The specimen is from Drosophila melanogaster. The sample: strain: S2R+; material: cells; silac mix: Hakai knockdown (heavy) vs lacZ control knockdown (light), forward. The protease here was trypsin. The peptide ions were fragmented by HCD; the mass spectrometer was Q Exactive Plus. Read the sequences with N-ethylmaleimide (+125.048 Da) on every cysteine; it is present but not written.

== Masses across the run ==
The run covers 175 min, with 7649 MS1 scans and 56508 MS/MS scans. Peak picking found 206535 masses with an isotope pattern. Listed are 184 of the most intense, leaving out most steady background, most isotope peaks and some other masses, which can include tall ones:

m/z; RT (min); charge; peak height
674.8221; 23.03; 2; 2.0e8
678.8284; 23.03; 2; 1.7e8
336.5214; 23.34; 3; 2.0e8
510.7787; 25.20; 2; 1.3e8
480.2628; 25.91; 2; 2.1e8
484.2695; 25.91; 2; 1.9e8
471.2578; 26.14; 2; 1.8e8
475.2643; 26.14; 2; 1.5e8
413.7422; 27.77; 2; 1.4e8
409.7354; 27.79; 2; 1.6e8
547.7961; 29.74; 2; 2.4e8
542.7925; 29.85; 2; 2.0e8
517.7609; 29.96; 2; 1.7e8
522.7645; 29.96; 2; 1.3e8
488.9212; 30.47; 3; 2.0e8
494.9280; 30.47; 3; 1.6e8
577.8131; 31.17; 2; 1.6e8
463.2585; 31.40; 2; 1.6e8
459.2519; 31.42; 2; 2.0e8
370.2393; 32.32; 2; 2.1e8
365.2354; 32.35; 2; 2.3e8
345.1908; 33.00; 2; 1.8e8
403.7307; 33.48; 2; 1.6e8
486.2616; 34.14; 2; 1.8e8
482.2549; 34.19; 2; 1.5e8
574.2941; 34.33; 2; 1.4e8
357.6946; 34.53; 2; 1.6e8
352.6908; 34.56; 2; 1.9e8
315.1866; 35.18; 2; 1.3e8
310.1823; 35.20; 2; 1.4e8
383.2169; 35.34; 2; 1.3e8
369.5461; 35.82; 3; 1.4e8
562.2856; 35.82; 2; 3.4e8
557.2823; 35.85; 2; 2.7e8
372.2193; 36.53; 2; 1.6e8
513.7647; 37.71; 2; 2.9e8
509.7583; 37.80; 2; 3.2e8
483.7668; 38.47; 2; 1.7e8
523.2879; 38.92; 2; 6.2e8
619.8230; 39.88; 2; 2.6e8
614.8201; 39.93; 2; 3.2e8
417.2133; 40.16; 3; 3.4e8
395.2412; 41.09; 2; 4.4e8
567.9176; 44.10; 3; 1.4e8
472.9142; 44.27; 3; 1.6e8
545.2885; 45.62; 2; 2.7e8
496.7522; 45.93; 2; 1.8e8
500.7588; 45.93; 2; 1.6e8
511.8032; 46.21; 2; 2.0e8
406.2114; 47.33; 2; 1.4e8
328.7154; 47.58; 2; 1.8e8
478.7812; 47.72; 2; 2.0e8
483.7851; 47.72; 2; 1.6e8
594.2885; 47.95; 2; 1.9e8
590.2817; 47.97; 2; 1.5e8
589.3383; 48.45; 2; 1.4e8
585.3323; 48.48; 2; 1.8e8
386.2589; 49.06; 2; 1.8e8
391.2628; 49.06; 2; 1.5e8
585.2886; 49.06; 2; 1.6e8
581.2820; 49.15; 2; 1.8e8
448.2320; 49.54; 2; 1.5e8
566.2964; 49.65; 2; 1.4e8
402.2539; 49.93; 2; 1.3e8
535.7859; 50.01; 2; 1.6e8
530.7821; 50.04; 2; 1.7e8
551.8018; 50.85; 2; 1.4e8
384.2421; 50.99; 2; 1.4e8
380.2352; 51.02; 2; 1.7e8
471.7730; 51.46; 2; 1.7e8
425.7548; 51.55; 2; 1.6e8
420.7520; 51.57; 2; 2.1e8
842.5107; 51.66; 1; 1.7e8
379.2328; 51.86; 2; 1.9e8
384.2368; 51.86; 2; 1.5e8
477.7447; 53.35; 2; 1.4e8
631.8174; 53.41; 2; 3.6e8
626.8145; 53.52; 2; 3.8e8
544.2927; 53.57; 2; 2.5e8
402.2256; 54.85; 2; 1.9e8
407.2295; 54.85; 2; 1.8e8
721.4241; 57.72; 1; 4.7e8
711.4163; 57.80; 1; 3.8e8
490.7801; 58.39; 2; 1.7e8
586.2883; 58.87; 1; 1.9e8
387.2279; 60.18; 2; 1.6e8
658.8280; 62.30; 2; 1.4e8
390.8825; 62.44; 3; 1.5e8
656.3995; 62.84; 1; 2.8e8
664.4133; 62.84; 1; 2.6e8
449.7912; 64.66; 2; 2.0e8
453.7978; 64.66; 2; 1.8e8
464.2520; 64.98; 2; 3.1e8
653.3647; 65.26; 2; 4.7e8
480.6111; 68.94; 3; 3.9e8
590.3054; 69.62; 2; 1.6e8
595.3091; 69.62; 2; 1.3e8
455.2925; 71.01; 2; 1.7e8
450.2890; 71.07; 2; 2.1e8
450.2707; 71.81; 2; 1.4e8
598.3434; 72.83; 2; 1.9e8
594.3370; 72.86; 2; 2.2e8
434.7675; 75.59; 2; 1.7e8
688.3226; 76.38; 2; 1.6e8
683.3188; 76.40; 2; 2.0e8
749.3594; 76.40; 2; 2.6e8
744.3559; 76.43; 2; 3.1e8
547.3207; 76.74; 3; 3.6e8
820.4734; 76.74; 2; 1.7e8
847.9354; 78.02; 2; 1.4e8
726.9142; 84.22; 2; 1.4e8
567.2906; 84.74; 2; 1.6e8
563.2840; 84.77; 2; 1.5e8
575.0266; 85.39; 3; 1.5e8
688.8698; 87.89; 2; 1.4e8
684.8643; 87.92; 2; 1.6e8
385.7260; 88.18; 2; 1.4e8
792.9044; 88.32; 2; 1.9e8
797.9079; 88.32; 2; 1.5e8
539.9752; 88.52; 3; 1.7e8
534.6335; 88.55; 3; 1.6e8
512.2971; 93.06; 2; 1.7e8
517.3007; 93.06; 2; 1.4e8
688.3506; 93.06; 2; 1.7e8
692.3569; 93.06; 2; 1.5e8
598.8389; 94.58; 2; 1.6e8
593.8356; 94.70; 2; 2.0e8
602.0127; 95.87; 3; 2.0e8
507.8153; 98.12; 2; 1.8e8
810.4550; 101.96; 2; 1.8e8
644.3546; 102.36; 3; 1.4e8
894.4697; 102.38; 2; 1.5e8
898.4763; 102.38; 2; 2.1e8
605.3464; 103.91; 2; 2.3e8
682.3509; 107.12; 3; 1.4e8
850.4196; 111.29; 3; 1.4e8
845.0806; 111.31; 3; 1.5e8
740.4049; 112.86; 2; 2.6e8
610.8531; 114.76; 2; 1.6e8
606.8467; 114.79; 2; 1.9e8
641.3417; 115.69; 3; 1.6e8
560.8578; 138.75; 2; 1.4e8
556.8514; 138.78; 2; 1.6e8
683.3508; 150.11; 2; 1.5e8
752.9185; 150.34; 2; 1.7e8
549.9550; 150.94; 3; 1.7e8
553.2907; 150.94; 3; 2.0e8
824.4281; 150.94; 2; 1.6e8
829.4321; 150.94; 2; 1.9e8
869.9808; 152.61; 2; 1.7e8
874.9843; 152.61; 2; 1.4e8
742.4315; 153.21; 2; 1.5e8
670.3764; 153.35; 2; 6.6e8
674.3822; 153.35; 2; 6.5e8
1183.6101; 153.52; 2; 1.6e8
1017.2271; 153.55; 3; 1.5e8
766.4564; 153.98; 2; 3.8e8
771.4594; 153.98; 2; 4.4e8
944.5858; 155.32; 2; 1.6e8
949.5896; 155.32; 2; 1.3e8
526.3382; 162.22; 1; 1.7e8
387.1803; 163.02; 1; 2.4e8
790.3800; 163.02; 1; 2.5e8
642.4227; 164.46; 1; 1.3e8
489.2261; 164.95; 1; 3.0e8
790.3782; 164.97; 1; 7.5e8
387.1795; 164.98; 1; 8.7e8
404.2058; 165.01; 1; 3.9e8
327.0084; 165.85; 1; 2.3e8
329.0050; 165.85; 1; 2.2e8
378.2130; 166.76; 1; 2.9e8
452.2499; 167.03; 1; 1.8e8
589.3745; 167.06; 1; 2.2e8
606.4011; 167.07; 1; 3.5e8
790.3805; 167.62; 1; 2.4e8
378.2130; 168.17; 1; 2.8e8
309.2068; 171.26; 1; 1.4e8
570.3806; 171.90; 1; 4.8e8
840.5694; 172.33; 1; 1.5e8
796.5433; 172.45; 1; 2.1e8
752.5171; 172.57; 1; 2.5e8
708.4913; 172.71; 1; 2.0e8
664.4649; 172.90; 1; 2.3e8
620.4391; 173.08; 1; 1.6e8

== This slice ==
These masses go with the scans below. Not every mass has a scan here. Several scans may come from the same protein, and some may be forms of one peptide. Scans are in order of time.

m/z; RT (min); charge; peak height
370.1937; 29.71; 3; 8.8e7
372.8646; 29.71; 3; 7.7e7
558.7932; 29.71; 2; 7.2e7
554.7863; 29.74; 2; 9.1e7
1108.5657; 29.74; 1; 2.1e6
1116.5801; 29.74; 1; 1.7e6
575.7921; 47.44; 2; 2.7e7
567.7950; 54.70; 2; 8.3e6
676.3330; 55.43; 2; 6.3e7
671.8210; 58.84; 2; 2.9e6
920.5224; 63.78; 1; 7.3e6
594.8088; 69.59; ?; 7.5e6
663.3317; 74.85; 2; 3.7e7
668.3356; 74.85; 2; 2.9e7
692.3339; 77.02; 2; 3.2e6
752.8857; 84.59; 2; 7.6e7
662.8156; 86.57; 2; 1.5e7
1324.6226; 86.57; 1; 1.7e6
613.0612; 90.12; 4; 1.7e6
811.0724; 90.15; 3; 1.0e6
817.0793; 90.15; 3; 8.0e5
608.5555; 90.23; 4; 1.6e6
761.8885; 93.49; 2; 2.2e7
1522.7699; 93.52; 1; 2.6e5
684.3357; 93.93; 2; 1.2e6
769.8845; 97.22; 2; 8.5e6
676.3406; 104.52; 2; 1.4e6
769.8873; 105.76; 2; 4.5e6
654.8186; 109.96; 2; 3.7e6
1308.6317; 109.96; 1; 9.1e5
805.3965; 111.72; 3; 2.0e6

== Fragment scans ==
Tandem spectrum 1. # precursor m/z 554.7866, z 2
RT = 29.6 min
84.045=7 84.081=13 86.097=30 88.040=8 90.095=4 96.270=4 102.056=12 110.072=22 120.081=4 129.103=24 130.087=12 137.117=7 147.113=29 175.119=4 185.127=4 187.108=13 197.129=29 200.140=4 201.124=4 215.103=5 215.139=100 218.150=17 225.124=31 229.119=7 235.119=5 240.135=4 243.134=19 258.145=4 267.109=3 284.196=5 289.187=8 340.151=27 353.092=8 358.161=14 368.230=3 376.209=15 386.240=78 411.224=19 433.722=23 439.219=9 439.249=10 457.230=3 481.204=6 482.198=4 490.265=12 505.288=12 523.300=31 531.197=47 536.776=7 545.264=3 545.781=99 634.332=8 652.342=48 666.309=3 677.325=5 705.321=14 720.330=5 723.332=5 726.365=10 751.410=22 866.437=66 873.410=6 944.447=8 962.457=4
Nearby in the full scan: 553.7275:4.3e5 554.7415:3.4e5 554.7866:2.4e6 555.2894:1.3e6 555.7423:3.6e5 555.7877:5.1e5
Identified fragments: 147.11 -> y1; 218.15 -> y2; 289.19 -> y3; 386.24 -> y4; 523.30 -> y5; 652.34 -> y6; 751.41 -> y7; 376.21 -> y7++; 866.44 -> y8; 433.72 -> y8++; 490.27 -> y9++; 243.13 -> b2; 358.16 -> b3; 457.23 -> b4; 723.33 -> b6; 962.46 -> b9; 129.10 -> y1-H2O; 130.09 -> y1-NH3; 200.14 -> y2-H2O; 201.12 -> y2-NH3; 368.23 -> y4-H2O; 634.33 -> y6-H2O; 225.12 -> b2-H2O; 340.15 -> b3-H2O; 439.22 -> b4-H2O; 705.32 -> b6-H2O; 873.41 -> b8-H2O; 944.45 -> b9-H2O; 102.06 -> a1; 215.14 -> a2; 545.78 -> precursor-H2O++; 187.11 -> internal-DV-CO; 215.10 -> internal-DV; 229.12 -> internal-LD; 235.12 -> internal-HP; 240.14 -> internal-PAA; 267.11 -> internal-EH; 481.20 -> internal-DVEH; 84.05 -> immonium E-H2O; 84.08 -> immonium K-NH3; 86.10 -> immonium L/I; 88.04 -> immonium D; 110.07 -> immonium H
Proposed sequence: ELDVEHPAAK [0.99]

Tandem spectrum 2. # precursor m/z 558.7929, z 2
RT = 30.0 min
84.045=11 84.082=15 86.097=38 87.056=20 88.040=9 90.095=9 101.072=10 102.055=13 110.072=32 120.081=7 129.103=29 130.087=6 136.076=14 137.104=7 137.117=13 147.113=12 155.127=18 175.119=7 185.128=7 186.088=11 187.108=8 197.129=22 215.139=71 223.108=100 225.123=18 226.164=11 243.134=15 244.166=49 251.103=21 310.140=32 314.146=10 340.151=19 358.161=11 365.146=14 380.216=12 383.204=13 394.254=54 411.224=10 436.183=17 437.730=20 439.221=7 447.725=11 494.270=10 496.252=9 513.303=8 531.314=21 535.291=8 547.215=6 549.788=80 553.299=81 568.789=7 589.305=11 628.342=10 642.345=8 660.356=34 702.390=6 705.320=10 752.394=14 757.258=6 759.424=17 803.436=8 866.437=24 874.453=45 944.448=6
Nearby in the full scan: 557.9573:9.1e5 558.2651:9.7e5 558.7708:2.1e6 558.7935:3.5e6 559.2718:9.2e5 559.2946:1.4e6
Compared with scan 1, the neutral mass is about 8.01 Da heavier. Recurring here: that scan's b2 and b3. Shifted by that mass: scan 1's y1 to 155.13, y2 to 226.16, y4 to 394.25, y5 to 531.31, y6 to 660.36.
Identified fragments: 155.13 -> y1; 226.16 -> y2; 394.25 -> y4; 531.31 -> y5; 660.36 -> y6; 759.42 -> y7; 380.22 -> y7++; 874.45 -> y8; 437.73 -> y8++; 494.27 -> y9++; 243.13 -> b2; 358.16 -> b3; 137.12 -> y1-H2O; 642.35 -> y6-H2O; 225.12 -> b2-H2O; 340.15 -> b3-H2O; 439.22 -> b4-H2O; 705.32 -> b6-H2O; 944.45 -> b9-H2O; 102.06 -> a1; 215.14 -> a2; 549.79 -> precursor-H2O++; 84.05 -> immonium E-H2O; 86.10 -> immonium L/I; 88.04 -> immonium D; 110.07 -> immonium H
Proposed sequence: ELDVEHPAAK[+8.0142] [0.99]

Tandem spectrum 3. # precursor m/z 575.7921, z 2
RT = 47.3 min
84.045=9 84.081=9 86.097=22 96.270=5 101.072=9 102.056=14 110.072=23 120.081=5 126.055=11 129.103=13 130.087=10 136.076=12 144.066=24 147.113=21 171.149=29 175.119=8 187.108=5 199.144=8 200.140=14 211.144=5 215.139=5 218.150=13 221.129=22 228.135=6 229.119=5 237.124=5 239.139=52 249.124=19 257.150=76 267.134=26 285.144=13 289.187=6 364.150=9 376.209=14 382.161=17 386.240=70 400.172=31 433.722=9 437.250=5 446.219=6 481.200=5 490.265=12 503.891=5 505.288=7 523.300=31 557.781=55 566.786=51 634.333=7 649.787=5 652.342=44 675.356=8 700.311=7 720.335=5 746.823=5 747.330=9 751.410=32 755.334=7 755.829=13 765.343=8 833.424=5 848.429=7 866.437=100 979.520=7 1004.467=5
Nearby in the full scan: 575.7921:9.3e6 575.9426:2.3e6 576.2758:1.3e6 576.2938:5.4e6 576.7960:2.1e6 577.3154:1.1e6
Against scan 1, this peptide measures about 42.01 Da heavier. Recurring here: that scan's y4, y5, y6, y7, y7++, y8, y8++ and y9++. Moved by the same mass: that scan's b2 to 285.14, b3 to 400.17, b6 to 765.34, b9 to 1004.47.
Identified fragments: 147.11 -> y1; 218.15 -> y2; 289.19 -> y3; 386.24 -> y4; 523.30 -> y5; 652.34 -> y6; 751.41 -> y7; 376.21 -> y7++; 866.44 -> y8; 433.72 -> y8++; 979.52 -> y9; 490.27 -> y9++; 285.14 -> b2; 400.17 -> b3; 765.34 -> b6; 1004.47 -> b9; 129.10 -> y1-H2O; 130.09 -> y1-NH3; 200.14 -> y2-H2O; 634.33 -> y6-H2O; 848.43 -> y8-H2O; 267.13 -> b2-H2O; 382.16 -> b3-H2O; 747.33 -> b6-H2O; 144.07 -> a1; 257.15 -> a2; 566.79 -> precursor-H2O++; 229.12 -> internal-LD; 84.05 -> immonium E-H2O; 84.08 -> immonium K-NH3; 86.10 -> immonium L/I; 102.06 -> immonium E; 110.07 -> immonium H
Proposed sequence: [+42.0106]-ELDVEHPAAK [0.70]

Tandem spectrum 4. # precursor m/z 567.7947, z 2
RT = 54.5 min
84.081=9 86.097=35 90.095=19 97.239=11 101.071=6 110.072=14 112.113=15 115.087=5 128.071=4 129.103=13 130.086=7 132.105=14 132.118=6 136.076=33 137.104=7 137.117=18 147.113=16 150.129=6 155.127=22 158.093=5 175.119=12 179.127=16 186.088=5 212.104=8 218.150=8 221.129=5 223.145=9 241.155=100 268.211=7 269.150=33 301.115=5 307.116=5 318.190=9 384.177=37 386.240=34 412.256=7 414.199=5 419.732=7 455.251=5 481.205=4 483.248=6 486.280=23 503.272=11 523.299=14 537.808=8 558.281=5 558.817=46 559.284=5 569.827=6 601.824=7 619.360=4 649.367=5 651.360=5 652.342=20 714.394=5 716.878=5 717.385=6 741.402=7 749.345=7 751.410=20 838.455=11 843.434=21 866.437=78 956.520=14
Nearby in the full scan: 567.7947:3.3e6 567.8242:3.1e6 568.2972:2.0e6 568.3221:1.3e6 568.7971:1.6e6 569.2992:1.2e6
Compared with scan 1, this peptide measures about 26.02 Da heavier. Shared peaks include that scan's y1, y2, y4, y5, y6, y7 and y8. Shifted by that mass: scan 1's b2 to 269.15, b3 to 384.18, b4 to 483.25, b6 to 749.35.
Identified fragments: 147.11 -> y1; 218.15 -> y2; 386.24 -> y4; 523.30 -> y5; 652.34 -> y6; 751.41 -> y7; 866.44 -> y8; 269.15 -> b2; 384.18 -> b3; 483.25 -> b4; 749.35 -> b6; 129.10 -> y1-H2O; 130.09 -> y1-NH3; 128.07 -> a1; 241.16 -> a2; 455.25 -> a4; 559.28 -> precursor-NH3++; 481.21 -> internal-DVEH; 84.08 -> immonium K-NH3; 86.10 -> immonium L/I; 110.07 -> immonium H
Proposed sequence: [+26.0157]-ELDVEHPAAK [0.75]

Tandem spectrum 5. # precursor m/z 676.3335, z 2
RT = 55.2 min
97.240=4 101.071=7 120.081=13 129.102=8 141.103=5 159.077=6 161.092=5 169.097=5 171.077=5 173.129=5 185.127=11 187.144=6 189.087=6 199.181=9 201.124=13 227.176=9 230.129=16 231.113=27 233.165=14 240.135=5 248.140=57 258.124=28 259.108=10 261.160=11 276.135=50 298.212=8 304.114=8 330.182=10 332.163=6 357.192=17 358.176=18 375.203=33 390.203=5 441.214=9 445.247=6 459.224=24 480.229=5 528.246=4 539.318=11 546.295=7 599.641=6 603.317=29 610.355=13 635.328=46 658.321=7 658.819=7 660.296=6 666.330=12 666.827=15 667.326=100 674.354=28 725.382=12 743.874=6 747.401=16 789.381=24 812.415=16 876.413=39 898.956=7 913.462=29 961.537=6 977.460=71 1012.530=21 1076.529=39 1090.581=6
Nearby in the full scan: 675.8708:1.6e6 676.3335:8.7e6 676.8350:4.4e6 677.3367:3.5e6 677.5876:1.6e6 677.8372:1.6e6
Identified fragments: 185.13 -> y1; 332.16 -> y2; 445.25 -> y3; 546.30 -> y4; 603.32 -> y5; 674.35 -> y6; 789.38 -> y7; 876.41 -> y8; 977.46 -> y9; 1076.53 -> y10; 276.14 -> b2; 375.20 -> b3; 539.32 -> y5-CH4SO; 610.36 -> y6-CH4SO; 725.38 -> y7-CH4SO; 812.42 -> y8-CH4SO; 913.46 -> y9-CH4SO; 480.23 -> y9-H2O++; 1012.53 -> y10-CH4SO; 258.12 -> b2-H2O; 259.11 -> b2-NH3; 357.19 -> b3-H2O; 358.18 -> b3-NH3; 459.22 -> b4-NH3; 660.30 -> b6-H2O; 101.07 -> a1; 248.14 -> a2; 667.33 -> precursor-H2O++; 159.08 -> internal-GT; 161.09 -> internal-TS-CO; 171.08 -> internal-TS-H2O; 173.13 -> internal-VT-CO; 189.09 -> internal-TS; 201.12 -> internal-VT; 304.11 -> internal-TSD; 120.08 -> immonium F
Proposed sequence: QFVTSDAGTIM[+15.9949]R[+10.0083] [0.99]

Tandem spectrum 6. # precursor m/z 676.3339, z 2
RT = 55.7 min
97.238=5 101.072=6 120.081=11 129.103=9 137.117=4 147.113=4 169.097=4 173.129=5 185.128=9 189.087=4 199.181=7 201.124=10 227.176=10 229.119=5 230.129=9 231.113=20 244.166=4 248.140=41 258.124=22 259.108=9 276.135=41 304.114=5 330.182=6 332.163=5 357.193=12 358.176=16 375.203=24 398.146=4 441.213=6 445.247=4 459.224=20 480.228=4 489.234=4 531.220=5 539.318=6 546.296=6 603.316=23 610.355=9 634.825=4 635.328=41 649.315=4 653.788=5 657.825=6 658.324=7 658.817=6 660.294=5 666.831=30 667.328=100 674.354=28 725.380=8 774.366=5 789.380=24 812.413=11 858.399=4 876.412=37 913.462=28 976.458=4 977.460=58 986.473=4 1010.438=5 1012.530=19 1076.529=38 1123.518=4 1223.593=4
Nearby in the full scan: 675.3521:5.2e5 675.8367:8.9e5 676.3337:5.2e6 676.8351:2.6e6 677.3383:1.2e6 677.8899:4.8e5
The same precursor as scan 5 and at about the same time. Recurring here: that scan's y3, y4, y5, y6, y7, y8, y9 and y10.
Identified fragments: 185.13 -> y1; 332.16 -> y2; 445.25 -> y3; 546.30 -> y4; 603.32 -> y5; 674.35 -> y6; 789.38 -> y7; 876.41 -> y8; 977.46 -> y9; 489.23 -> y9++; 1076.53 -> y10; 1223.59 -> y11; 276.14 -> b2; 375.20 -> b3; 539.32 -> y5-CH4SO; 610.36 -> y6-CH4SO; 725.38 -> y7-CH4SO; 812.41 -> y8-CH4SO; 858.40 -> y8-H2O; 913.46 -> y9-CH4SO; 480.23 -> y9-H2O++; 1012.53 -> y10-CH4SO; 258.12 -> b2-H2O; 259.11 -> b2-NH3; 357.19 -> b3-H2O; 358.18 -> b3-NH3; 459.22 -> b4-NH3; 660.29 -> b6-H2O; 101.07 -> a1; 248.14 -> a2; 667.33 -> precursor-H2O++; 173.13 -> internal-VT-CO; 189.09 -> internal-TS; 201.12 -> internal-VT; 304.11 -> internal-TSD; 120.08 -> immonium F
Proposed sequence: QFVTSDAGTIM[+15.9949]R[+10.0083] [0.99]

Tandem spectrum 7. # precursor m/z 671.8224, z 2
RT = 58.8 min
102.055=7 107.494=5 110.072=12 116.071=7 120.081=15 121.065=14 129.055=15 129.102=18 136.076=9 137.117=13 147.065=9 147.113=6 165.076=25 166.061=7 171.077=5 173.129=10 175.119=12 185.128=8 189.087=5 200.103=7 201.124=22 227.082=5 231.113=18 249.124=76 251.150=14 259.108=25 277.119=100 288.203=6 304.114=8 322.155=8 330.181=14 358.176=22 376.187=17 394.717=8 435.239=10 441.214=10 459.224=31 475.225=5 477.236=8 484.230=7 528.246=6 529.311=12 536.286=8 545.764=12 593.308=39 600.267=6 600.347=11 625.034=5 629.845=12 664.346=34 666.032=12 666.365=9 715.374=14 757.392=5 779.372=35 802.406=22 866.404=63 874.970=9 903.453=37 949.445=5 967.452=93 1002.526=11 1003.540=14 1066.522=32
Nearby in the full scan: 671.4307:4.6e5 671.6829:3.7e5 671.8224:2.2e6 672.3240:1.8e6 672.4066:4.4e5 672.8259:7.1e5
Identified fragments: 175.12 -> y1; 322.16 -> y2; 435.24 -> y3; 536.29 -> y4; 593.31 -> y5; 664.35 -> y6; 779.37 -> y7; 866.40 -> y8; 967.45 -> y9; 484.23 -> y9++; 1066.52 -> y10; 277.12 -> b2; 376.19 -> b3; 477.24 -> b4; 529.31 -> y5-CH4SO; 600.35 -> y6-CH4SO; 715.37 -> y7-CH4SO; 802.41 -> y8-CH4SO; 903.45 -> y9-CH4SO; 949.45 -> y9-H2O; 475.23 -> y9-H2O++; 1002.53 -> y10-CH4SO; 259.11 -> b2-H2O; 358.18 -> b3-H2O; 459.22 -> b4-H2O; 102.06 -> a1; 249.12 -> a2; 171.08 -> internal-TS-H2O; 173.13 -> internal-VT-CO; 189.09 -> internal-TS; 201.12 -> internal-VT; 304.11 -> internal-TSD; 120.08 -> immonium F
Proposed sequence: Q[+0.9840]FVTSDAGTIM[+15.9949]R [0.99]

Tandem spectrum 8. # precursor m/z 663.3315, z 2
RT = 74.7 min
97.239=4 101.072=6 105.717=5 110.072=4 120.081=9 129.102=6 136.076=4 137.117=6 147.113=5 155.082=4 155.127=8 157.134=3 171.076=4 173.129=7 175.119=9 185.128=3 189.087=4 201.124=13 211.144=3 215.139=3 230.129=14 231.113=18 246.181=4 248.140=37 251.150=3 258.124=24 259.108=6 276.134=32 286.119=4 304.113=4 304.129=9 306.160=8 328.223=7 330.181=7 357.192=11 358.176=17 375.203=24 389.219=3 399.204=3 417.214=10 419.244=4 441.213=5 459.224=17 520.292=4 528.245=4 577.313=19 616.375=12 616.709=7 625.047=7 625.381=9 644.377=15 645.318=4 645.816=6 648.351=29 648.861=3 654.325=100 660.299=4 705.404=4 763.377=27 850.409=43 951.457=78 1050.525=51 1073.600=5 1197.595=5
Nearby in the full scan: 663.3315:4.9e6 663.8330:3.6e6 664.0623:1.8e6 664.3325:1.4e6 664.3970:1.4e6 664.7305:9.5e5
Compared with scan 5, this peptide measures about 26.00 Da lighter. The peaks in common include scan 5's b2 and b3. Moved by the same mass: that scan's y2 to 306.16, y3 to 419.24, y4 to 520.29, y5 to 577.31, y6 to 648.35.
Identified fragments: 175.12 -> y1; 306.16 -> y2; 419.24 -> y3; 520.29 -> y4; 577.31 -> y5; 648.35 -> y6; 763.38 -> y7; 850.41 -> y8; 951.46 -> y9; 1050.53 -> y10; 1197.60 -> y11; 276.13 -> b2; 375.20 -> b3; 258.12 -> b2-H2O; 259.11 -> b2-NH3; 357.19 -> b3-H2O; 358.18 -> b3-NH3; 459.22 -> b4-NH3; 660.30 -> b6-H2O; 101.07 -> a1; 248.14 -> a2; 654.33 -> precursor-H2O++; 171.08 -> internal-TS-H2O; 173.13 -> internal-VT-CO; 189.09 -> internal-TS; 201.12 -> internal-VT; 215.14 -> internal-TI; 304.11 -> internal-TSD; 120.08 -> immonium F
Proposed sequence: QFVTSDAGTIMR [0.99]

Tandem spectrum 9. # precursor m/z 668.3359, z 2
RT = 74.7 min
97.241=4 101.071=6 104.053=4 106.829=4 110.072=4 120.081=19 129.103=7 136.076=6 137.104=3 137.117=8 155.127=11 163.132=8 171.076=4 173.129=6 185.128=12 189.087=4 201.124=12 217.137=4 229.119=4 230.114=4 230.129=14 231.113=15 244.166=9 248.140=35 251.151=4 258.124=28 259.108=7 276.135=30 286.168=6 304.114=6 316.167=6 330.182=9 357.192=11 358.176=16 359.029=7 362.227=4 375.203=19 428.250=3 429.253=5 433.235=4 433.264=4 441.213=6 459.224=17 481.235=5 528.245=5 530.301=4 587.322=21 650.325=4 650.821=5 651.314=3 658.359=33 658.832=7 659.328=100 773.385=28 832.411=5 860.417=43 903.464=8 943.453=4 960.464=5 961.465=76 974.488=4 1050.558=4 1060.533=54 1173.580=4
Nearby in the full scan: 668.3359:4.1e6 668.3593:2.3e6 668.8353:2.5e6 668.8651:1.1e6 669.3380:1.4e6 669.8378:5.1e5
Against scan 8, the neutral mass is about 10.01 Da heavier. Recurring here: that scan's b2 and b3. Moved by the same mass: scan 8's y1 to 185.13, y2 to 316.17, y3 to 429.25, y4 to 530.30, y5 to 587.32.
Identified fragments: 185.13 -> y1; 316.17 -> y2; 429.25 -> y3; 530.30 -> y4; 587.32 -> y5; 658.36 -> y6; 773.39 -> y7; 860.42 -> y8; 961.47 -> y9; 481.24 -> y9++; 1060.53 -> y10; 276.14 -> b2; 375.20 -> b3; 943.45 -> y9-H2O; 258.12 -> b2-H2O; 259.11 -> b2-NH3; 357.19 -> b3-H2O; 358.18 -> b3-NH3; 459.22 -> b4-NH3; 101.07 -> a1; 248.14 -> a2; 659.33 -> precursor-H2O++; 171.08 -> internal-TS-H2O; 173.13 -> internal-VT-CO; 189.09 -> internal-TS; 201.12 -> internal-VT; 230.11 -> internal-AGT; 304.11 -> internal-TSD; 104.05 -> immonium M; 120.08 -> immonium F
Proposed sequence: QFVTSDAGTIMR[+10.0083] [0.99]

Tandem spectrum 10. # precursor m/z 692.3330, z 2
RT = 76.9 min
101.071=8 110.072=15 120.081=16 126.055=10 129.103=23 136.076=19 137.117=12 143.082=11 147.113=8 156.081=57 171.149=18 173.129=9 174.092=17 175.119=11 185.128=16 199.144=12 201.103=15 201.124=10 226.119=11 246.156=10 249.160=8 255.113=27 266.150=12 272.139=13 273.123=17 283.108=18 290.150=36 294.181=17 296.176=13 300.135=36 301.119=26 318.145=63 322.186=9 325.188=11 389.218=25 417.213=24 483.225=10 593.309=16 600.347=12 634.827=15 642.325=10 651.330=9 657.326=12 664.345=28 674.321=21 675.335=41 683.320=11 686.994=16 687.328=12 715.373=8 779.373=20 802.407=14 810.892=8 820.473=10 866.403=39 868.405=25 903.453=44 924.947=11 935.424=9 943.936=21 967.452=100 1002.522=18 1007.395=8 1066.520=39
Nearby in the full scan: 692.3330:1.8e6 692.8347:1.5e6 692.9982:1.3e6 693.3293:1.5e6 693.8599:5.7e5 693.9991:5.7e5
Against scan 7, the neutral mass is about 41.02 Da heavier. Shared peaks include scan 7's y1, y5, y6, y7, y8, y9 and y10. Moved by the same mass: scan 7's b2 to 318.15, b3 to 417.21.
Identified fragments: 175.12 -> y1; 593.31 -> y5; 664.35 -> y6; 779.37 -> y7; 866.40 -> y8; 967.45 -> y9; 1066.52 -> y10; 318.15 -> b2; 417.21 -> b3; 600.35 -> y6-CH4SO; 715.37 -> y7-CH4SO; 802.41 -> y8-CH4SO; 903.45 -> y9-CH4SO; 1002.52 -> y10-CH4SO; 300.14 -> b2-H2O; 301.12 -> b2-NH3; 143.08 -> a1; 290.15 -> a2; 389.22 -> a3; 173.13 -> internal-VT-CO; 201.12 -> internal-VT; 101.07 -> immonium Q; 120.08 -> immonium F
Proposed sequence: [+42.0106]-QFVTSDAGTIM[+15.9949]R [0.65]

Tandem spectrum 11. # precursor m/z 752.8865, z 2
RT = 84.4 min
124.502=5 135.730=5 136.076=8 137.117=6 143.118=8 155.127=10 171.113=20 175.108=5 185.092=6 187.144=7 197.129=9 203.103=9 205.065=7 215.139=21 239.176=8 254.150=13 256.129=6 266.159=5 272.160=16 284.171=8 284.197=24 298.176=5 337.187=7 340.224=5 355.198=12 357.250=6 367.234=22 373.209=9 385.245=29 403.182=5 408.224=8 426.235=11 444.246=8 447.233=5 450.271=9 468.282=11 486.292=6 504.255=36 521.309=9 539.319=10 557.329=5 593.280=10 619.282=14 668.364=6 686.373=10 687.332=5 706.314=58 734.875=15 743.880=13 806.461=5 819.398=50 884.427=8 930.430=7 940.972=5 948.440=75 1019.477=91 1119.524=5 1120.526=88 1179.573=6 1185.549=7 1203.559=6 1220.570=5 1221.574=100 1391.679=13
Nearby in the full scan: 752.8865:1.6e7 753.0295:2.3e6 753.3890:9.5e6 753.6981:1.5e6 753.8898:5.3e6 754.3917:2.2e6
Identified fragments: 155.13 -> y1; 284.17 -> y2; 447.23 -> y3; 504.26 -> y4; 619.28 -> y5; 706.31 -> y6; 819.40 -> y7; 948.44 -> y8; 1019.48 -> y9; 1120.53 -> y10; 1221.57 -> y11; 1391.68 -> y13; 171.11 -> b2; 284.20 -> b3; 385.25 -> b4; 486.29 -> b5; 557.33 -> b6; 686.37 -> b7; 137.12 -> y1-H2O; 266.16 -> y2-H2O; 930.43 -> y8-H2O; 1203.56 -> y11-H2O; 687.33 -> y13-H2O++; 367.23 -> b4-H2O; 468.28 -> b5-H2O; 539.32 -> b6-H2O; 668.36 -> b7-H2O; 143.12 -> a2; 357.25 -> a4; 743.88 -> precursor-H2O++; 175.11 -> internal-TT-CO; 185.09 -> internal-TT-H2O; 187.14 -> internal-IT-CO; 197.13 -> internal-IT-H2O; 203.10 -> internal-TT; 215.14 -> internal-IT; 254.15 -> internal-GIT-H2O; 272.16 -> internal-GIT; 373.21 -> internal-GITT; 403.18 -> internal-TTAE; 136.08 -> immonium Y
Proposed sequence: LGITTAEISDGYEK[+8.0142] [0.99]

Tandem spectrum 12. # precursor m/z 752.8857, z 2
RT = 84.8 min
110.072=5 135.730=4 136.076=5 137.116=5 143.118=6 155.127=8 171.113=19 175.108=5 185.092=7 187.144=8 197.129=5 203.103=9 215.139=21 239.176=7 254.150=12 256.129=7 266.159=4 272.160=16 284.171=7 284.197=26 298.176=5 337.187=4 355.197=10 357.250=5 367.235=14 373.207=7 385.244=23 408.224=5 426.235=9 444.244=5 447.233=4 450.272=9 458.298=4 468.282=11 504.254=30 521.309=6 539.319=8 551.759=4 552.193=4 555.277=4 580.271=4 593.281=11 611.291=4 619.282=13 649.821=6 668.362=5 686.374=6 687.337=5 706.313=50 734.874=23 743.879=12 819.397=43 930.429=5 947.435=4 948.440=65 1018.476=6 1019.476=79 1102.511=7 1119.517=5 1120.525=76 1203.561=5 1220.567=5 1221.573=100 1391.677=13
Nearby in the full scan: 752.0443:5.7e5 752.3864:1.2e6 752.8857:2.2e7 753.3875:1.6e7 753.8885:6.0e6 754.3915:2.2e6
The same precursor as scan 11 and at about the same time. The peaks in common include scan 11's y5, y6, y7, y8, y9, y10, y11 and y13.
Identified fragments: 155.13 -> y1; 284.17 -> y2; 447.23 -> y3; 504.25 -> y4; 619.28 -> y5; 706.31 -> y6; 819.40 -> y7; 948.44 -> y8; 1019.48 -> y9; 1120.53 -> y10; 1221.57 -> y11; 611.29 -> y11++; 1391.68 -> y13; 171.11 -> b2; 284.20 -> b3; 385.24 -> b4; 686.37 -> b7; 137.12 -> y1-H2O; 266.16 -> y2-H2O; 930.43 -> y8-H2O; 1102.51 -> y10-H2O; 551.76 -> y10-H2O++; 1203.56 -> y11-H2O; 687.34 -> y13-H2O++; 367.24 -> b4-H2O; 468.28 -> b5-H2O; 539.32 -> b6-H2O; 668.36 -> b7-H2O; 143.12 -> a2; 357.25 -> a4; 743.88 -> precursor-H2O++; 175.11 -> internal-TT-CO; 185.09 -> internal-TT-H2O; 187.14 -> internal-IT-CO; 197.13 -> internal-IT-H2O; 203.10 -> internal-TT; 215.14 -> internal-IT; 254.15 -> internal-GIT-H2O; 272.16 -> internal-GIT; 373.21 -> internal-GITT; 136.08 -> immonium Y
Proposed sequence: LGITTAEISDGYEK[+8.0142] [0.99]

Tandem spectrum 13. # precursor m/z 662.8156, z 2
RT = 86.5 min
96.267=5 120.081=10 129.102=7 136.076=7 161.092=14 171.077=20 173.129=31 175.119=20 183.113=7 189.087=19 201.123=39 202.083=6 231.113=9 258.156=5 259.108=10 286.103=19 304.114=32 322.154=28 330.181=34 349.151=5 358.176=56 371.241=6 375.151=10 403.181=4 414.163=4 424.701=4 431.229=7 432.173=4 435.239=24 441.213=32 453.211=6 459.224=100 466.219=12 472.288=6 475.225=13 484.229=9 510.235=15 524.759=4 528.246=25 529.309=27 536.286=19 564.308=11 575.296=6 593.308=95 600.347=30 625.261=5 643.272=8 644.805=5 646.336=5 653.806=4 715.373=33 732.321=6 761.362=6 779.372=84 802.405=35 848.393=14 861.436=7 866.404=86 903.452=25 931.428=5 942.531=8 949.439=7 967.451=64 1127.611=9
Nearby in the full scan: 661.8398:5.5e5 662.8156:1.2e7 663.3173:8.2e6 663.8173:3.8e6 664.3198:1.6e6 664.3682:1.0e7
Relative to scan 7, the neutral mass is about 18.01 Da lighter. Recurring here: scan 7's y2, y3, y4, y5, y7, y8, y9 and y9++. Shifted by that mass: scan 7's b2 to 259.11, b3 to 358.18, b4 to 459.22.
Identified fragments: 175.12 -> y1; 322.15 -> y2; 435.24 -> y3; 536.29 -> y4; 593.31 -> y5; 779.37 -> y7; 866.40 -> y8; 967.45 -> y9; 484.23 -> y9++; 259.11 -> b2; 358.18 -> b3; 459.22 -> b4; 732.32 -> b7; 258.16 -> y2-CH4SO; 371.24 -> y3-CH4SO; 472.29 -> y4-CH4SO; 529.31 -> y5-CH4SO; 575.30 -> y5-H2O; 600.35 -> y6-CH4SO; 646.34 -> y6-H2O; 715.37 -> y7-CH4SO; 761.36 -> y7-H2O; 802.41 -> y8-CH4SO; 848.39 -> y8-H2O; 424.70 -> y8-H2O++; 903.45 -> y9-CH4SO; 949.44 -> y9-H2O; 475.23 -> y9-H2O++; 524.76 -> y10-H2O++; 441.21 -> b4-H2O; 528.25 -> b5-H2O; 643.27 -> b6-H2O; 231.11 -> a2; 330.18 -> a3; 431.23 -> a4; 653.81 -> precursor-H2O++; 161.09 -> internal-TS-CO; 171.08 -> internal-TS-H2O; 173.13 -> internal-VT-CO; 183.11 -> internal-VT-H2O; 189.09 -> internal-TS; 201.12 -> internal-VT; 286.10 -> internal-TSD-H2O; 304.11 -> internal-TSD; 375.15 -> internal-TSDA; 403.18 -> internal-VTSD; 120.08 -> immonium F
Proposed sequence: [-17.0265]-QFVTSDAGTIM[+15.9949]R [0.99]

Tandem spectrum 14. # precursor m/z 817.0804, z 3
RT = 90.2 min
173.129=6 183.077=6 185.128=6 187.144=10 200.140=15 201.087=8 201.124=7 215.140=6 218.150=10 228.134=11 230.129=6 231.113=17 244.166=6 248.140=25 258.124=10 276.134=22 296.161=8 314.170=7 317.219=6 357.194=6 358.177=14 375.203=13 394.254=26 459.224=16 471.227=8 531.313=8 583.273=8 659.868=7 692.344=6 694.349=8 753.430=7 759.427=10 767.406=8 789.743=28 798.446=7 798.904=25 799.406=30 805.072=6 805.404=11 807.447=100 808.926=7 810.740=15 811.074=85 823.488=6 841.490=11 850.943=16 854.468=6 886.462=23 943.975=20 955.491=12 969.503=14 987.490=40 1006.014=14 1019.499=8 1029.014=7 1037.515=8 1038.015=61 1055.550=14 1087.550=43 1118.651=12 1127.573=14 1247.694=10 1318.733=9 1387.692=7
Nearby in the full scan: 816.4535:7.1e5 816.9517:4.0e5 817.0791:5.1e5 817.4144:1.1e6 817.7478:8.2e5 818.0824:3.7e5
Compared with scan 6, this peptide measures about 1097.57 Da heavier. The peaks in common include scan 6's b2 and b3. Moved by the same mass, divided by the ion's charge: scan 6's y9++ to 1038.02 (y19++ here).
Identified fragments: 394.25 -> y4; 531.31 -> y5; 759.43 -> y7; 850.94 -> y15++; 886.46 -> y16++; 943.98 -> y17++; 987.49 -> y18++; 1038.02 -> y19++; 692.34 -> y19+++; 1087.55 -> y20++; 276.13 -> b2; 375.20 -> b3; 955.49 -> y18-CH4SO++; 1006.01 -> y19-CH4SO++; 1029.01 -> y19-H2O++; 1055.55 -> y20-CH4SO++; 258.12 -> b2-H2O; 357.19 -> b3-H2O; 358.18 -> b3-NH3; 459.22 -> b4-NH3; 248.14 -> a2; 811.07 -> precursor-H2O+++; 173.13 -> internal-VT-CO; 187.14 -> internal-TI-CO; 201.12 -> internal-VT; 215.14 -> internal-TI; 296.16 -> internal-R[+10.0083]E
Proposed sequence: QFVTSDAGTIM[+15.9949]R[+10.0083]ELDVEHPAAK[+8.0142] [0.90]

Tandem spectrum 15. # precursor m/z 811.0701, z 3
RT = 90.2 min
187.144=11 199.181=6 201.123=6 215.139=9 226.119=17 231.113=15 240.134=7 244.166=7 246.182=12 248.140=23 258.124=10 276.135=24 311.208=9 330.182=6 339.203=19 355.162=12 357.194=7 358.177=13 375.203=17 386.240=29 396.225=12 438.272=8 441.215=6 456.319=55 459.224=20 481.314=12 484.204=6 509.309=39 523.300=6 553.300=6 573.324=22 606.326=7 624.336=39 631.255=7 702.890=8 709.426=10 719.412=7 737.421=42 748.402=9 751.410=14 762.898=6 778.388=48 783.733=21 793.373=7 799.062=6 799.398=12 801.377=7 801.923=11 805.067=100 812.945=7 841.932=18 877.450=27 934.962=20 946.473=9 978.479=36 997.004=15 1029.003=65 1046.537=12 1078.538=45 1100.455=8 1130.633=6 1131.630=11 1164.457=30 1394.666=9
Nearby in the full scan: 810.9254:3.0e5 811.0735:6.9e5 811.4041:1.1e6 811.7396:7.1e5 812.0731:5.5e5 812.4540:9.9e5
Compared with scan 14, this peptide measures about 18.03 Da lighter. Shared peaks include scan 14's b2 and b3. Moved by the same mass, divided by the ion's charge: that scan's y15++ to 841.93, y16++ to 877.45, y17++ to 934.96, y18++ to 978.48, y19++ to 1029.00.
Identified fragments: 386.24 -> y4; 523.30 -> y5; 751.41 -> y7; 762.90 -> y13++; 841.93 -> y15++; 877.45 -> y16++; 934.96 -> y17++; 978.48 -> y18++; 1029.00 -> y19++; 1078.54 -> y20++; 276.14 -> b2; 375.20 -> b3; 201.12 -> y2-NH3; 1394.67 -> y12-NH3; 997.00 -> y19-CH4SO++; 1046.54 -> y20-CH4SO++; 258.12 -> b2-H2O; 357.19 -> b3-H2O; 358.18 -> b3-NH3; 459.22 -> b4-NH3; 248.14 -> a2; 805.07 -> precursor-H2O+++; 187.14 -> internal-TI-CO; 215.14 -> internal-TI; 240.13 -> internal-PAA
Proposed sequence: QFVTSDAGTIM[+15.9949]RELDVEHPAAK [0.90]

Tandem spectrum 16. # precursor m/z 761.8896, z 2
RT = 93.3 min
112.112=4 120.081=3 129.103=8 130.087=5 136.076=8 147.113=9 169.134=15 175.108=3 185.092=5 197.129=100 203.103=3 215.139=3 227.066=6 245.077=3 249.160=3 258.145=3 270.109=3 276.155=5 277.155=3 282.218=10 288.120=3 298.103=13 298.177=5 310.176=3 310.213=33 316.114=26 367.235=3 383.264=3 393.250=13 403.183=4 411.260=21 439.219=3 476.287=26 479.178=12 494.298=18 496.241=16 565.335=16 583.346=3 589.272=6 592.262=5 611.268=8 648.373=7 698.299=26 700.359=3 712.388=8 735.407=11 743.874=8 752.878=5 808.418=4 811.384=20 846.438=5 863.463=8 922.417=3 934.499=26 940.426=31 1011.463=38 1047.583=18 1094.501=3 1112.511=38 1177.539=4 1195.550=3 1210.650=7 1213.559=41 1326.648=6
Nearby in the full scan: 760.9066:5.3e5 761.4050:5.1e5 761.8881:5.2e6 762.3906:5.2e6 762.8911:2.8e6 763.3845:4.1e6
Identified fragments: 147.11 -> y1; 276.16 -> y2; 439.22 -> y3; 496.24 -> y4; 611.27 -> y5; 698.30 -> y6; 811.38 -> y7; 940.43 -> y8; 1011.46 -> y9; 1112.51 -> y10; 1213.56 -> y11; 1326.65 -> y12; 197.13 -> b2; 310.21 -> b3; 411.26 -> b4; 583.35 -> b6; 712.39 -> b7; 129.10 -> y1-H2O; 130.09 -> y1-NH3; 258.15 -> y2-H2O; 922.42 -> y8-H2O; 1094.50 -> y10-H2O; 1195.55 -> y11-H2O; 393.25 -> b4-H2O; 494.30 -> b5-H2O; 565.34 -> b6-H2O; 112.11 -> a1; 169.13 -> a2; 282.22 -> a3; 383.26 -> a4; 752.88 -> precursor-H2O++; 175.11 -> internal-TT-CO; 185.09 -> internal-TT-H2O; 203.10 -> internal-TT; 215.14 -> internal-IT; 403.18 -> internal-TTAE; 136.08 -> immonium Y
Proposed sequence: [+26.0157]-LGITTAEISDGYEK [0.85]

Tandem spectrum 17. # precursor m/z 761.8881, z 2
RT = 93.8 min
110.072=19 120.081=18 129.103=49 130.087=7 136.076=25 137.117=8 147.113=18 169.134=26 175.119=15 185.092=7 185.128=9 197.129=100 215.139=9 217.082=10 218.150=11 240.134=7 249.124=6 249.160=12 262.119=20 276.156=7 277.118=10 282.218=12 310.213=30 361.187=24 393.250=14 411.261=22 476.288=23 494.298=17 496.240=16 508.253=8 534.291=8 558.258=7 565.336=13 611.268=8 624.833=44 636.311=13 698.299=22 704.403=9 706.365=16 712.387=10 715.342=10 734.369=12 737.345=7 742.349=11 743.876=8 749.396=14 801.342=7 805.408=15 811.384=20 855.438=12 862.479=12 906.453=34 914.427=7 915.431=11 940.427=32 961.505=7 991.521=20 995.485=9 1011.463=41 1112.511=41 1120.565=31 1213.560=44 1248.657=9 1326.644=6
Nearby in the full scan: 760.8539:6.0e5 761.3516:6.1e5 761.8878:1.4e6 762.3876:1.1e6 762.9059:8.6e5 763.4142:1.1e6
The same precursor as scan 16 and at about the same time. Shared peaks include that scan's y5, y6, y7, y8, y9, y10, y11 and y12.
Identified fragments: 147.11 -> y1; 276.16 -> y2; 496.24 -> y4; 611.27 -> y5; 698.30 -> y6; 811.38 -> y7; 940.43 -> y8; 1011.46 -> y9; 1112.51 -> y10; 1213.56 -> y11; 1326.64 -> y12; 197.13 -> b2; 310.21 -> b3; 411.26 -> b4; 712.39 -> b7; 129.10 -> y1-H2O; 130.09 -> y1-NH3; 393.25 -> b4-H2O; 494.30 -> b5-H2O; 565.34 -> b6-H2O; 169.13 -> a2; 282.22 -> a3; 215.14 -> internal-IT; 136.08 -> immonium Y
Proposed sequence: [+26.0157]-LGITTAEISDGYEK [0.85]

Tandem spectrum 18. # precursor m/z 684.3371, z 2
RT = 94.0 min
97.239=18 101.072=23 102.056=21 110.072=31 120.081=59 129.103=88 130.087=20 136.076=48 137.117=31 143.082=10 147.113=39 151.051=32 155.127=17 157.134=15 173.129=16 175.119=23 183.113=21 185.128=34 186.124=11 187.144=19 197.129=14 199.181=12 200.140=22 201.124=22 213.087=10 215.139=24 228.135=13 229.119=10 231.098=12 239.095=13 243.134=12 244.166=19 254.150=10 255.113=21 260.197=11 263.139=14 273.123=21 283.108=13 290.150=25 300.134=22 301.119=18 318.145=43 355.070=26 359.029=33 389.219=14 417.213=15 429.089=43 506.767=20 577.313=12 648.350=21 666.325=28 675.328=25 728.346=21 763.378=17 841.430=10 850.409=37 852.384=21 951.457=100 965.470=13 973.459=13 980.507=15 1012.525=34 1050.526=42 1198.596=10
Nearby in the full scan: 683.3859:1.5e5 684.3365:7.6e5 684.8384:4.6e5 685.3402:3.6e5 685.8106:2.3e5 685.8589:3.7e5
Against scan 8, the neutral mass is about 42.01 Da heavier. The peaks in common include scan 8's y1, y5, y6, y7, y8, y9 and y10. Shifted by that mass: scan 8's b2 to 318.15, b3 to 417.21.
Identified fragments: 175.12 -> y1; 577.31 -> y5; 648.35 -> y6; 763.38 -> y7; 850.41 -> y8; 951.46 -> y9; 1050.53 -> y10; 318.15 -> b2; 417.21 -> b3; 300.13 -> b2-H2O; 301.12 -> b2-NH3; 143.08 -> a1; 290.15 -> a2; 389.22 -> a3; 675.33 -> precursor-H2O++; 101.07 -> immonium Q; 120.08 -> immonium F
Proposed sequence: [+42.0106]-QFVTSDAGTIMR [0.70]

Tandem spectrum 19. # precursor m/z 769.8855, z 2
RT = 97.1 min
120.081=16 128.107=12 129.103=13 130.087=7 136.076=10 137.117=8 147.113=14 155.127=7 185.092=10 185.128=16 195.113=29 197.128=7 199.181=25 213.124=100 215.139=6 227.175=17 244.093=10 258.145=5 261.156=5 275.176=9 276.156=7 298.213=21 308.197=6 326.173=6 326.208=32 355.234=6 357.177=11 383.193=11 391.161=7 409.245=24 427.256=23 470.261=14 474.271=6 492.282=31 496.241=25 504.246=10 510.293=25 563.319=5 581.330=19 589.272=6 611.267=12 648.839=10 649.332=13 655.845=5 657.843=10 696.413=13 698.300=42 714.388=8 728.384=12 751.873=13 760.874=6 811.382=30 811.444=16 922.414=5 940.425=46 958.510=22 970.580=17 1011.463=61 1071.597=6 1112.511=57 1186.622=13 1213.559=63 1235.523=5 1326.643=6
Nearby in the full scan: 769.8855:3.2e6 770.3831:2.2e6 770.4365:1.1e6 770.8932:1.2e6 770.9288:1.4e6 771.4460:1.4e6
Relative to scan 16, this peptide measures about 15.99 Da heavier. Recurring here: scan 16's y5, y6, y7, y8, y9, y10, y11 and y12. Moved by the same mass: that scan's b2 to 213.12, b3 to 326.21, b4 to 427.26, b7 to 728.38.
Identified fragments: 147.11 -> y1; 276.16 -> y2; 496.24 -> y4; 611.27 -> y5; 698.30 -> y6; 811.38 -> y7; 940.43 -> y8; 1011.46 -> y9; 1112.51 -> y10; 1213.56 -> y11; 1326.64 -> y12; 213.12 -> b2; 326.21 -> b3; 427.26 -> b4; 728.38 -> b7; 129.10 -> y1-H2O; 130.09 -> y1-NH3; 258.15 -> y2-H2O; 922.41 -> y8-H2O; 195.11 -> b2-H2O; 308.20 -> b3-H2O; 409.25 -> b4-H2O; 510.29 -> b5-H2O; 581.33 -> b6-H2O; 128.11 -> a1; 185.13 -> a2; 298.21 -> a3; 760.87 -> precursor-H2O++; 197.13 -> internal-IT-H2O; 215.14 -> internal-IT; 136.08 -> immonium Y
Proposed sequence: [+42.0106]-LGITTAEISDGYEK [0.85]

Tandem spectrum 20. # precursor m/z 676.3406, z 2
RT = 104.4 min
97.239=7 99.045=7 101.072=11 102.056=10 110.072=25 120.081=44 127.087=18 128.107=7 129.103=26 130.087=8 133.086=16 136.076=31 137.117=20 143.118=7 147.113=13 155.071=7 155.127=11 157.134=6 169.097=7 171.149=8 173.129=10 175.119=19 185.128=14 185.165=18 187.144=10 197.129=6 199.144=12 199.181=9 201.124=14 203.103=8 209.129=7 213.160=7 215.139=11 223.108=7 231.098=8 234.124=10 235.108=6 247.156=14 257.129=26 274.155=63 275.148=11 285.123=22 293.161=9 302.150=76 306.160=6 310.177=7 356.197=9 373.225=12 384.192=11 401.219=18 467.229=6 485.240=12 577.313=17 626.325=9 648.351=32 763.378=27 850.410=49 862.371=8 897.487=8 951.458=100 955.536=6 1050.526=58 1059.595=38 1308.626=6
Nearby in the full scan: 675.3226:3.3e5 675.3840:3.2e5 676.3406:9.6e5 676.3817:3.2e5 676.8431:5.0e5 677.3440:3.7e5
Against scan 8, this peptide measures about 26.02 Da heavier. Shared peaks include scan 8's y1, y2, y5, y6, y7, y8, y9 and y10. Shifted by that mass: scan 8's b2 to 302.15, b3 to 401.22.
Identified fragments: 175.12 -> y1; 306.16 -> y2; 577.31 -> y5; 648.35 -> y6; 763.38 -> y7; 850.41 -> y8; 951.46 -> y9; 1050.53 -> y10; 302.15 -> b2; 401.22 -> b3; 467.23 -> y9-H2O++; 285.12 -> b2-NH3; 384.19 -> b3-NH3; 485.24 -> b4-NH3; 127.09 -> a1; 274.16 -> a2; 373.23 -> a3; 173.13 -> internal-VT-CO; 187.14 -> internal-TI-CO; 197.13 -> internal-TI-H2O; 201.12 -> internal-VT; 215.14 -> internal-TI; 101.07 -> immonium Q; 120.08 -> immonium F
Proposed sequence: [+26.0157]-QFVTSDAGTIMR [0.65]

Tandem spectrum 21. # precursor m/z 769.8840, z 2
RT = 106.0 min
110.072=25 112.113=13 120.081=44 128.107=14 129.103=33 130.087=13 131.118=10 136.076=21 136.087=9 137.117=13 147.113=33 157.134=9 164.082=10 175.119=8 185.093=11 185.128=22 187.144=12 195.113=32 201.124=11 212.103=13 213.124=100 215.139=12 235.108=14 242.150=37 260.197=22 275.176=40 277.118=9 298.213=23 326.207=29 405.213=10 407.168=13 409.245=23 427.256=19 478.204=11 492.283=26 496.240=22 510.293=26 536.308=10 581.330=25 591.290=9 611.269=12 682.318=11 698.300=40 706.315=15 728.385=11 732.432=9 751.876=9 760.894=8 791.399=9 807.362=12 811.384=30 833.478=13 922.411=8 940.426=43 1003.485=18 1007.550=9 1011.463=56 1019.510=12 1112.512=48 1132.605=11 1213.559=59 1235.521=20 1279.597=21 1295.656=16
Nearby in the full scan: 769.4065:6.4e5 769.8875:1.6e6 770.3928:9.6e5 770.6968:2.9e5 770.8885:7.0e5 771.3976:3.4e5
Same precursor as scan 19, but 9 min later. The peaks in common include that scan's y4, y5, y6, y7, y8, y9, y10 and y11.
Identified fragments: 147.11 -> y1; 496.24 -> y4; 611.27 -> y5; 698.30 -> y6; 811.38 -> y7; 940.43 -> y8; 1011.46 -> y9; 1112.51 -> y10; 1213.56 -> y11; 213.12 -> b2; 326.21 -> b3; 427.26 -> b4; 728.39 -> b7; 129.10 -> y1-H2O; 130.09 -> y1-NH3; 922.41 -> y8-H2O; 195.11 -> b2-H2O; 409.25 -> b4-H2O; 510.29 -> b5-H2O; 581.33 -> b6-H2O; 128.11 -> a1; 185.13 -> a2; 298.21 -> a3; 187.14 -> internal-IT-CO; 201.12 -> internal-IS; 215.14 -> internal-IT; 136.08 -> immonium Y
Proposed sequence: [+42.0106]-LGITTAEISDGYEK [0.85]

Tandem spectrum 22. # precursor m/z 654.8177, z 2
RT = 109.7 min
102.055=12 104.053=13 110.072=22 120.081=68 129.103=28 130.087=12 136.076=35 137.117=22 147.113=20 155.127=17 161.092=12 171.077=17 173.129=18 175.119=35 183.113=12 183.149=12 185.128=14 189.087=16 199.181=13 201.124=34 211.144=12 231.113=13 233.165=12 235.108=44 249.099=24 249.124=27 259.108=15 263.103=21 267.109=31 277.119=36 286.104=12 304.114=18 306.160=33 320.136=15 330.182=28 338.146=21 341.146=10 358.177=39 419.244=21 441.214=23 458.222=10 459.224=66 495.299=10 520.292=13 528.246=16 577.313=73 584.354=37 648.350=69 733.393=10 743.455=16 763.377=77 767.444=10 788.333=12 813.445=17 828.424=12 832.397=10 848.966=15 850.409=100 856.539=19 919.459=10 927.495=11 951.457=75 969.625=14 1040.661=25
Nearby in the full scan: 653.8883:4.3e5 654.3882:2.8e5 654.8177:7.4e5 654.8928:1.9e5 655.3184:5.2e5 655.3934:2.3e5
Against scan 13, this peptide measures about 16.00 Da lighter. Shared peaks include scan 13's b2, b3, b4 and y1. Moved by the same mass: that scan's y2 to 306.16, y3 to 419.24, y4 to 520.29, y5 to 577.31, y7 to 763.38.
Identified fragments: 175.12 -> y1; 306.16 -> y2; 419.24 -> y3; 520.29 -> y4; 577.31 -> y5; 648.35 -> y6; 763.38 -> y7; 850.41 -> y8; 951.46 -> y9; 259.11 -> b2; 358.18 -> b3; 459.22 -> b4; 832.40 -> y8-H2O; 341.15 -> b3-NH3; 441.21 -> b4-H2O; 528.25 -> b5-H2O; 231.11 -> a2; 330.18 -> a3; 161.09 -> internal-TS-CO; 171.08 -> internal-TS-H2O; 173.13 -> internal-VT-CO; 183.11 -> internal-VT-H2O; 189.09 -> internal-TS; 201.12 -> internal-VT; 286.10 -> internal-TSD-H2O; 304.11 -> internal-TSD; 104.05 -> immonium M; 120.08 -> immonium F
Proposed sequence: [-17.0265]-QFVTSDAGTIMR [0.99]

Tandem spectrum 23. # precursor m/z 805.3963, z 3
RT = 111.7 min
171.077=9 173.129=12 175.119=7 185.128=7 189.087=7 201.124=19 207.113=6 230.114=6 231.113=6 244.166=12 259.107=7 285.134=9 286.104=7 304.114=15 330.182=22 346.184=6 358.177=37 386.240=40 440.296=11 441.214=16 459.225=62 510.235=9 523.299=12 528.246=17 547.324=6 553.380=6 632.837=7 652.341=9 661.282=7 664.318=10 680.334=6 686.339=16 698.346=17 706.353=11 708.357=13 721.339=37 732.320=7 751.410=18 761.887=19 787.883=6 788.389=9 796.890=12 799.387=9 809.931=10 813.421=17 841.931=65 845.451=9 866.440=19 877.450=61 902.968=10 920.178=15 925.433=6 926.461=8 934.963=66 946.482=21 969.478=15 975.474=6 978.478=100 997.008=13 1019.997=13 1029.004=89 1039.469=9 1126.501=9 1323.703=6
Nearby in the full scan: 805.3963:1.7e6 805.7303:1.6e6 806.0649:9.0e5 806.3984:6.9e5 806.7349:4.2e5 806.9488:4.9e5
Against scan 15, the neutral mass is about 17.02 Da lighter. Recurring here: scan 15's y4, y5, y7, y15++, y16++, y17++, y18++ and y19++. Moved by the same mass: scan 15's b2 to 259.11, b3 to 358.18.
Identified fragments: 386.24 -> y4; 523.30 -> y5; 652.34 -> y6; 751.41 -> y7; 866.44 -> y8; 632.84 -> y11++; 706.35 -> y12++; 813.42 -> y14++; 841.93 -> y15++; 877.45 -> y16++; 934.96 -> y17++; 978.48 -> y18++; 1029.00 -> y19++; 686.34 -> y19+++; 259.11 -> b2; 358.18 -> b3; 459.23 -> b4; 661.28 -> b6; 732.32 -> b7; 201.12 -> y2-NH3; 809.93 -> y15-CH4SO++; 845.45 -> y16-CH4SO++; 902.97 -> y17-CH4SO++; 946.48 -> y18-CH4SO++; 969.48 -> y18-H2O++; 997.01 -> y19-CH4SO++; 1020.00 -> y19-H2O++; 441.21 -> b4-H2O; 528.25 -> b5-H2O; 231.11 -> a2; 330.18 -> a3; 799.39 -> precursor-H2O+++; 171.08 -> internal-TS-H2O; 189.09 -> internal-TS; 230.11 -> internal-AGT; 286.10 -> internal-TSD-H2O; 304.11 -> internal-TSD
Proposed sequence: [-17.0265]-QFVTSDAGTIM[+15.9949]RELDVEHPAAK [0.99]

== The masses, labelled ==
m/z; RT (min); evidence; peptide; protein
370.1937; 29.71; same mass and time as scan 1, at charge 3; ELDVEHPAAK; CCT8
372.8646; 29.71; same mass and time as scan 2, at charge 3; ELDVEHPAAK[+8.0142]; CCT8
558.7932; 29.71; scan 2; ELDVEHPAAK[+8.0142]; CCT8
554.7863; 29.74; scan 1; ELDVEHPAAK; CCT8
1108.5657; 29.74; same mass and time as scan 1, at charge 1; ELDVEHPAAK; CCT8
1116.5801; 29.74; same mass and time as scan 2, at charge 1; ELDVEHPAAK[+8.0142]; CCT8
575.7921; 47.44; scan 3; [+42.0106]-ELDVEHPAAK (uncertain); CCT8, if the peptide is right
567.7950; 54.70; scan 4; [+26.0157]-ELDVEHPAAK (uncertain); CCT8, if the peptide is right
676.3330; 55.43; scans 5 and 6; QFVTSDAGTIM[+15.9949]R[+10.0083]; CCT8
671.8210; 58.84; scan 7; Q[+0.9840]FVTSDAGTIM[+15.9949]R; CCT8
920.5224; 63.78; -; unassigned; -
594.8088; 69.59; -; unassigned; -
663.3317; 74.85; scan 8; QFVTSDAGTIMR; CCT8
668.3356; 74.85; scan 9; QFVTSDAGTIMR[+10.0083]; CCT8
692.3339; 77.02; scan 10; [+42.0106]-QFVTSDAGTIM[+15.9949]R (uncertain); CCT8, if the peptide is right
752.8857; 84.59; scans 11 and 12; LGITTAEISDGYEK[+8.0142]; CCT8
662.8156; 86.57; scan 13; [-17.0265]-QFVTSDAGTIM[+15.9949]R; CCT8
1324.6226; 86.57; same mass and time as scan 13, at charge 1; [-17.0265]-QFVTSDAGTIM[+15.9949]R; CCT8
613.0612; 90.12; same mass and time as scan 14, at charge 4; QFVTSDAGTIM[+15.9949]R[+10.0083]ELDVEHPAAK[+8.0142]; CCT8
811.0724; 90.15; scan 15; QFVTSDAGTIM[+15.9949]RELDVEHPAAK; CCT8
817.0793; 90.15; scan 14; QFVTSDAGTIM[+15.9949]R[+10.0083]ELDVEHPAAK[+8.0142]; CCT8
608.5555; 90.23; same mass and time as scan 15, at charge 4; QFVTSDAGTIM[+15.9949]RELDVEHPAAK; CCT8
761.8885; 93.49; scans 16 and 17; [+26.0157]-LGITTAEISDGYEK; CCT8
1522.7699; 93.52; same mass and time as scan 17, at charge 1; [+26.0157]-LGITTAEISDGYEK; CCT8
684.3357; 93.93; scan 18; [+42.0106]-QFVTSDAGTIMR (uncertain); CCT8, if the peptide is right
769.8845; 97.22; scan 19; [+42.0106]-LGITTAEISDGYEK; CCT8
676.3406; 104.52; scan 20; [+26.0157]-QFVTSDAGTIMR (uncertain); CCT8, if the peptide is right
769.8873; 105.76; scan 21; [+42.0106]-LGITTAEISDGYEK; CCT8
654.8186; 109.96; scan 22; [-17.0265]-QFVTSDAGTIMR; CCT8
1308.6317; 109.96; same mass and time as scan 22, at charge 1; [-17.0265]-QFVTSDAGTIMR; CCT8
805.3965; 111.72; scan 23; [-17.0265]-QFVTSDAGTIM[+15.9949]RELDVEHPAAK; CCT8

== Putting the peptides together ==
- Scans 1, 2, 5, 6, 7, 8, 9, 11, 12, 13, 14, 15, 16, 17, 19, 21, 22 and 23: 4 peptides of T-complex protein 1 subunit theta (CCT8, Q7K3J0). These scans cover residues 63-84 and 121-134 of its 546 residues. Scans 3, 4, 10, 18 and 20 may belong here too.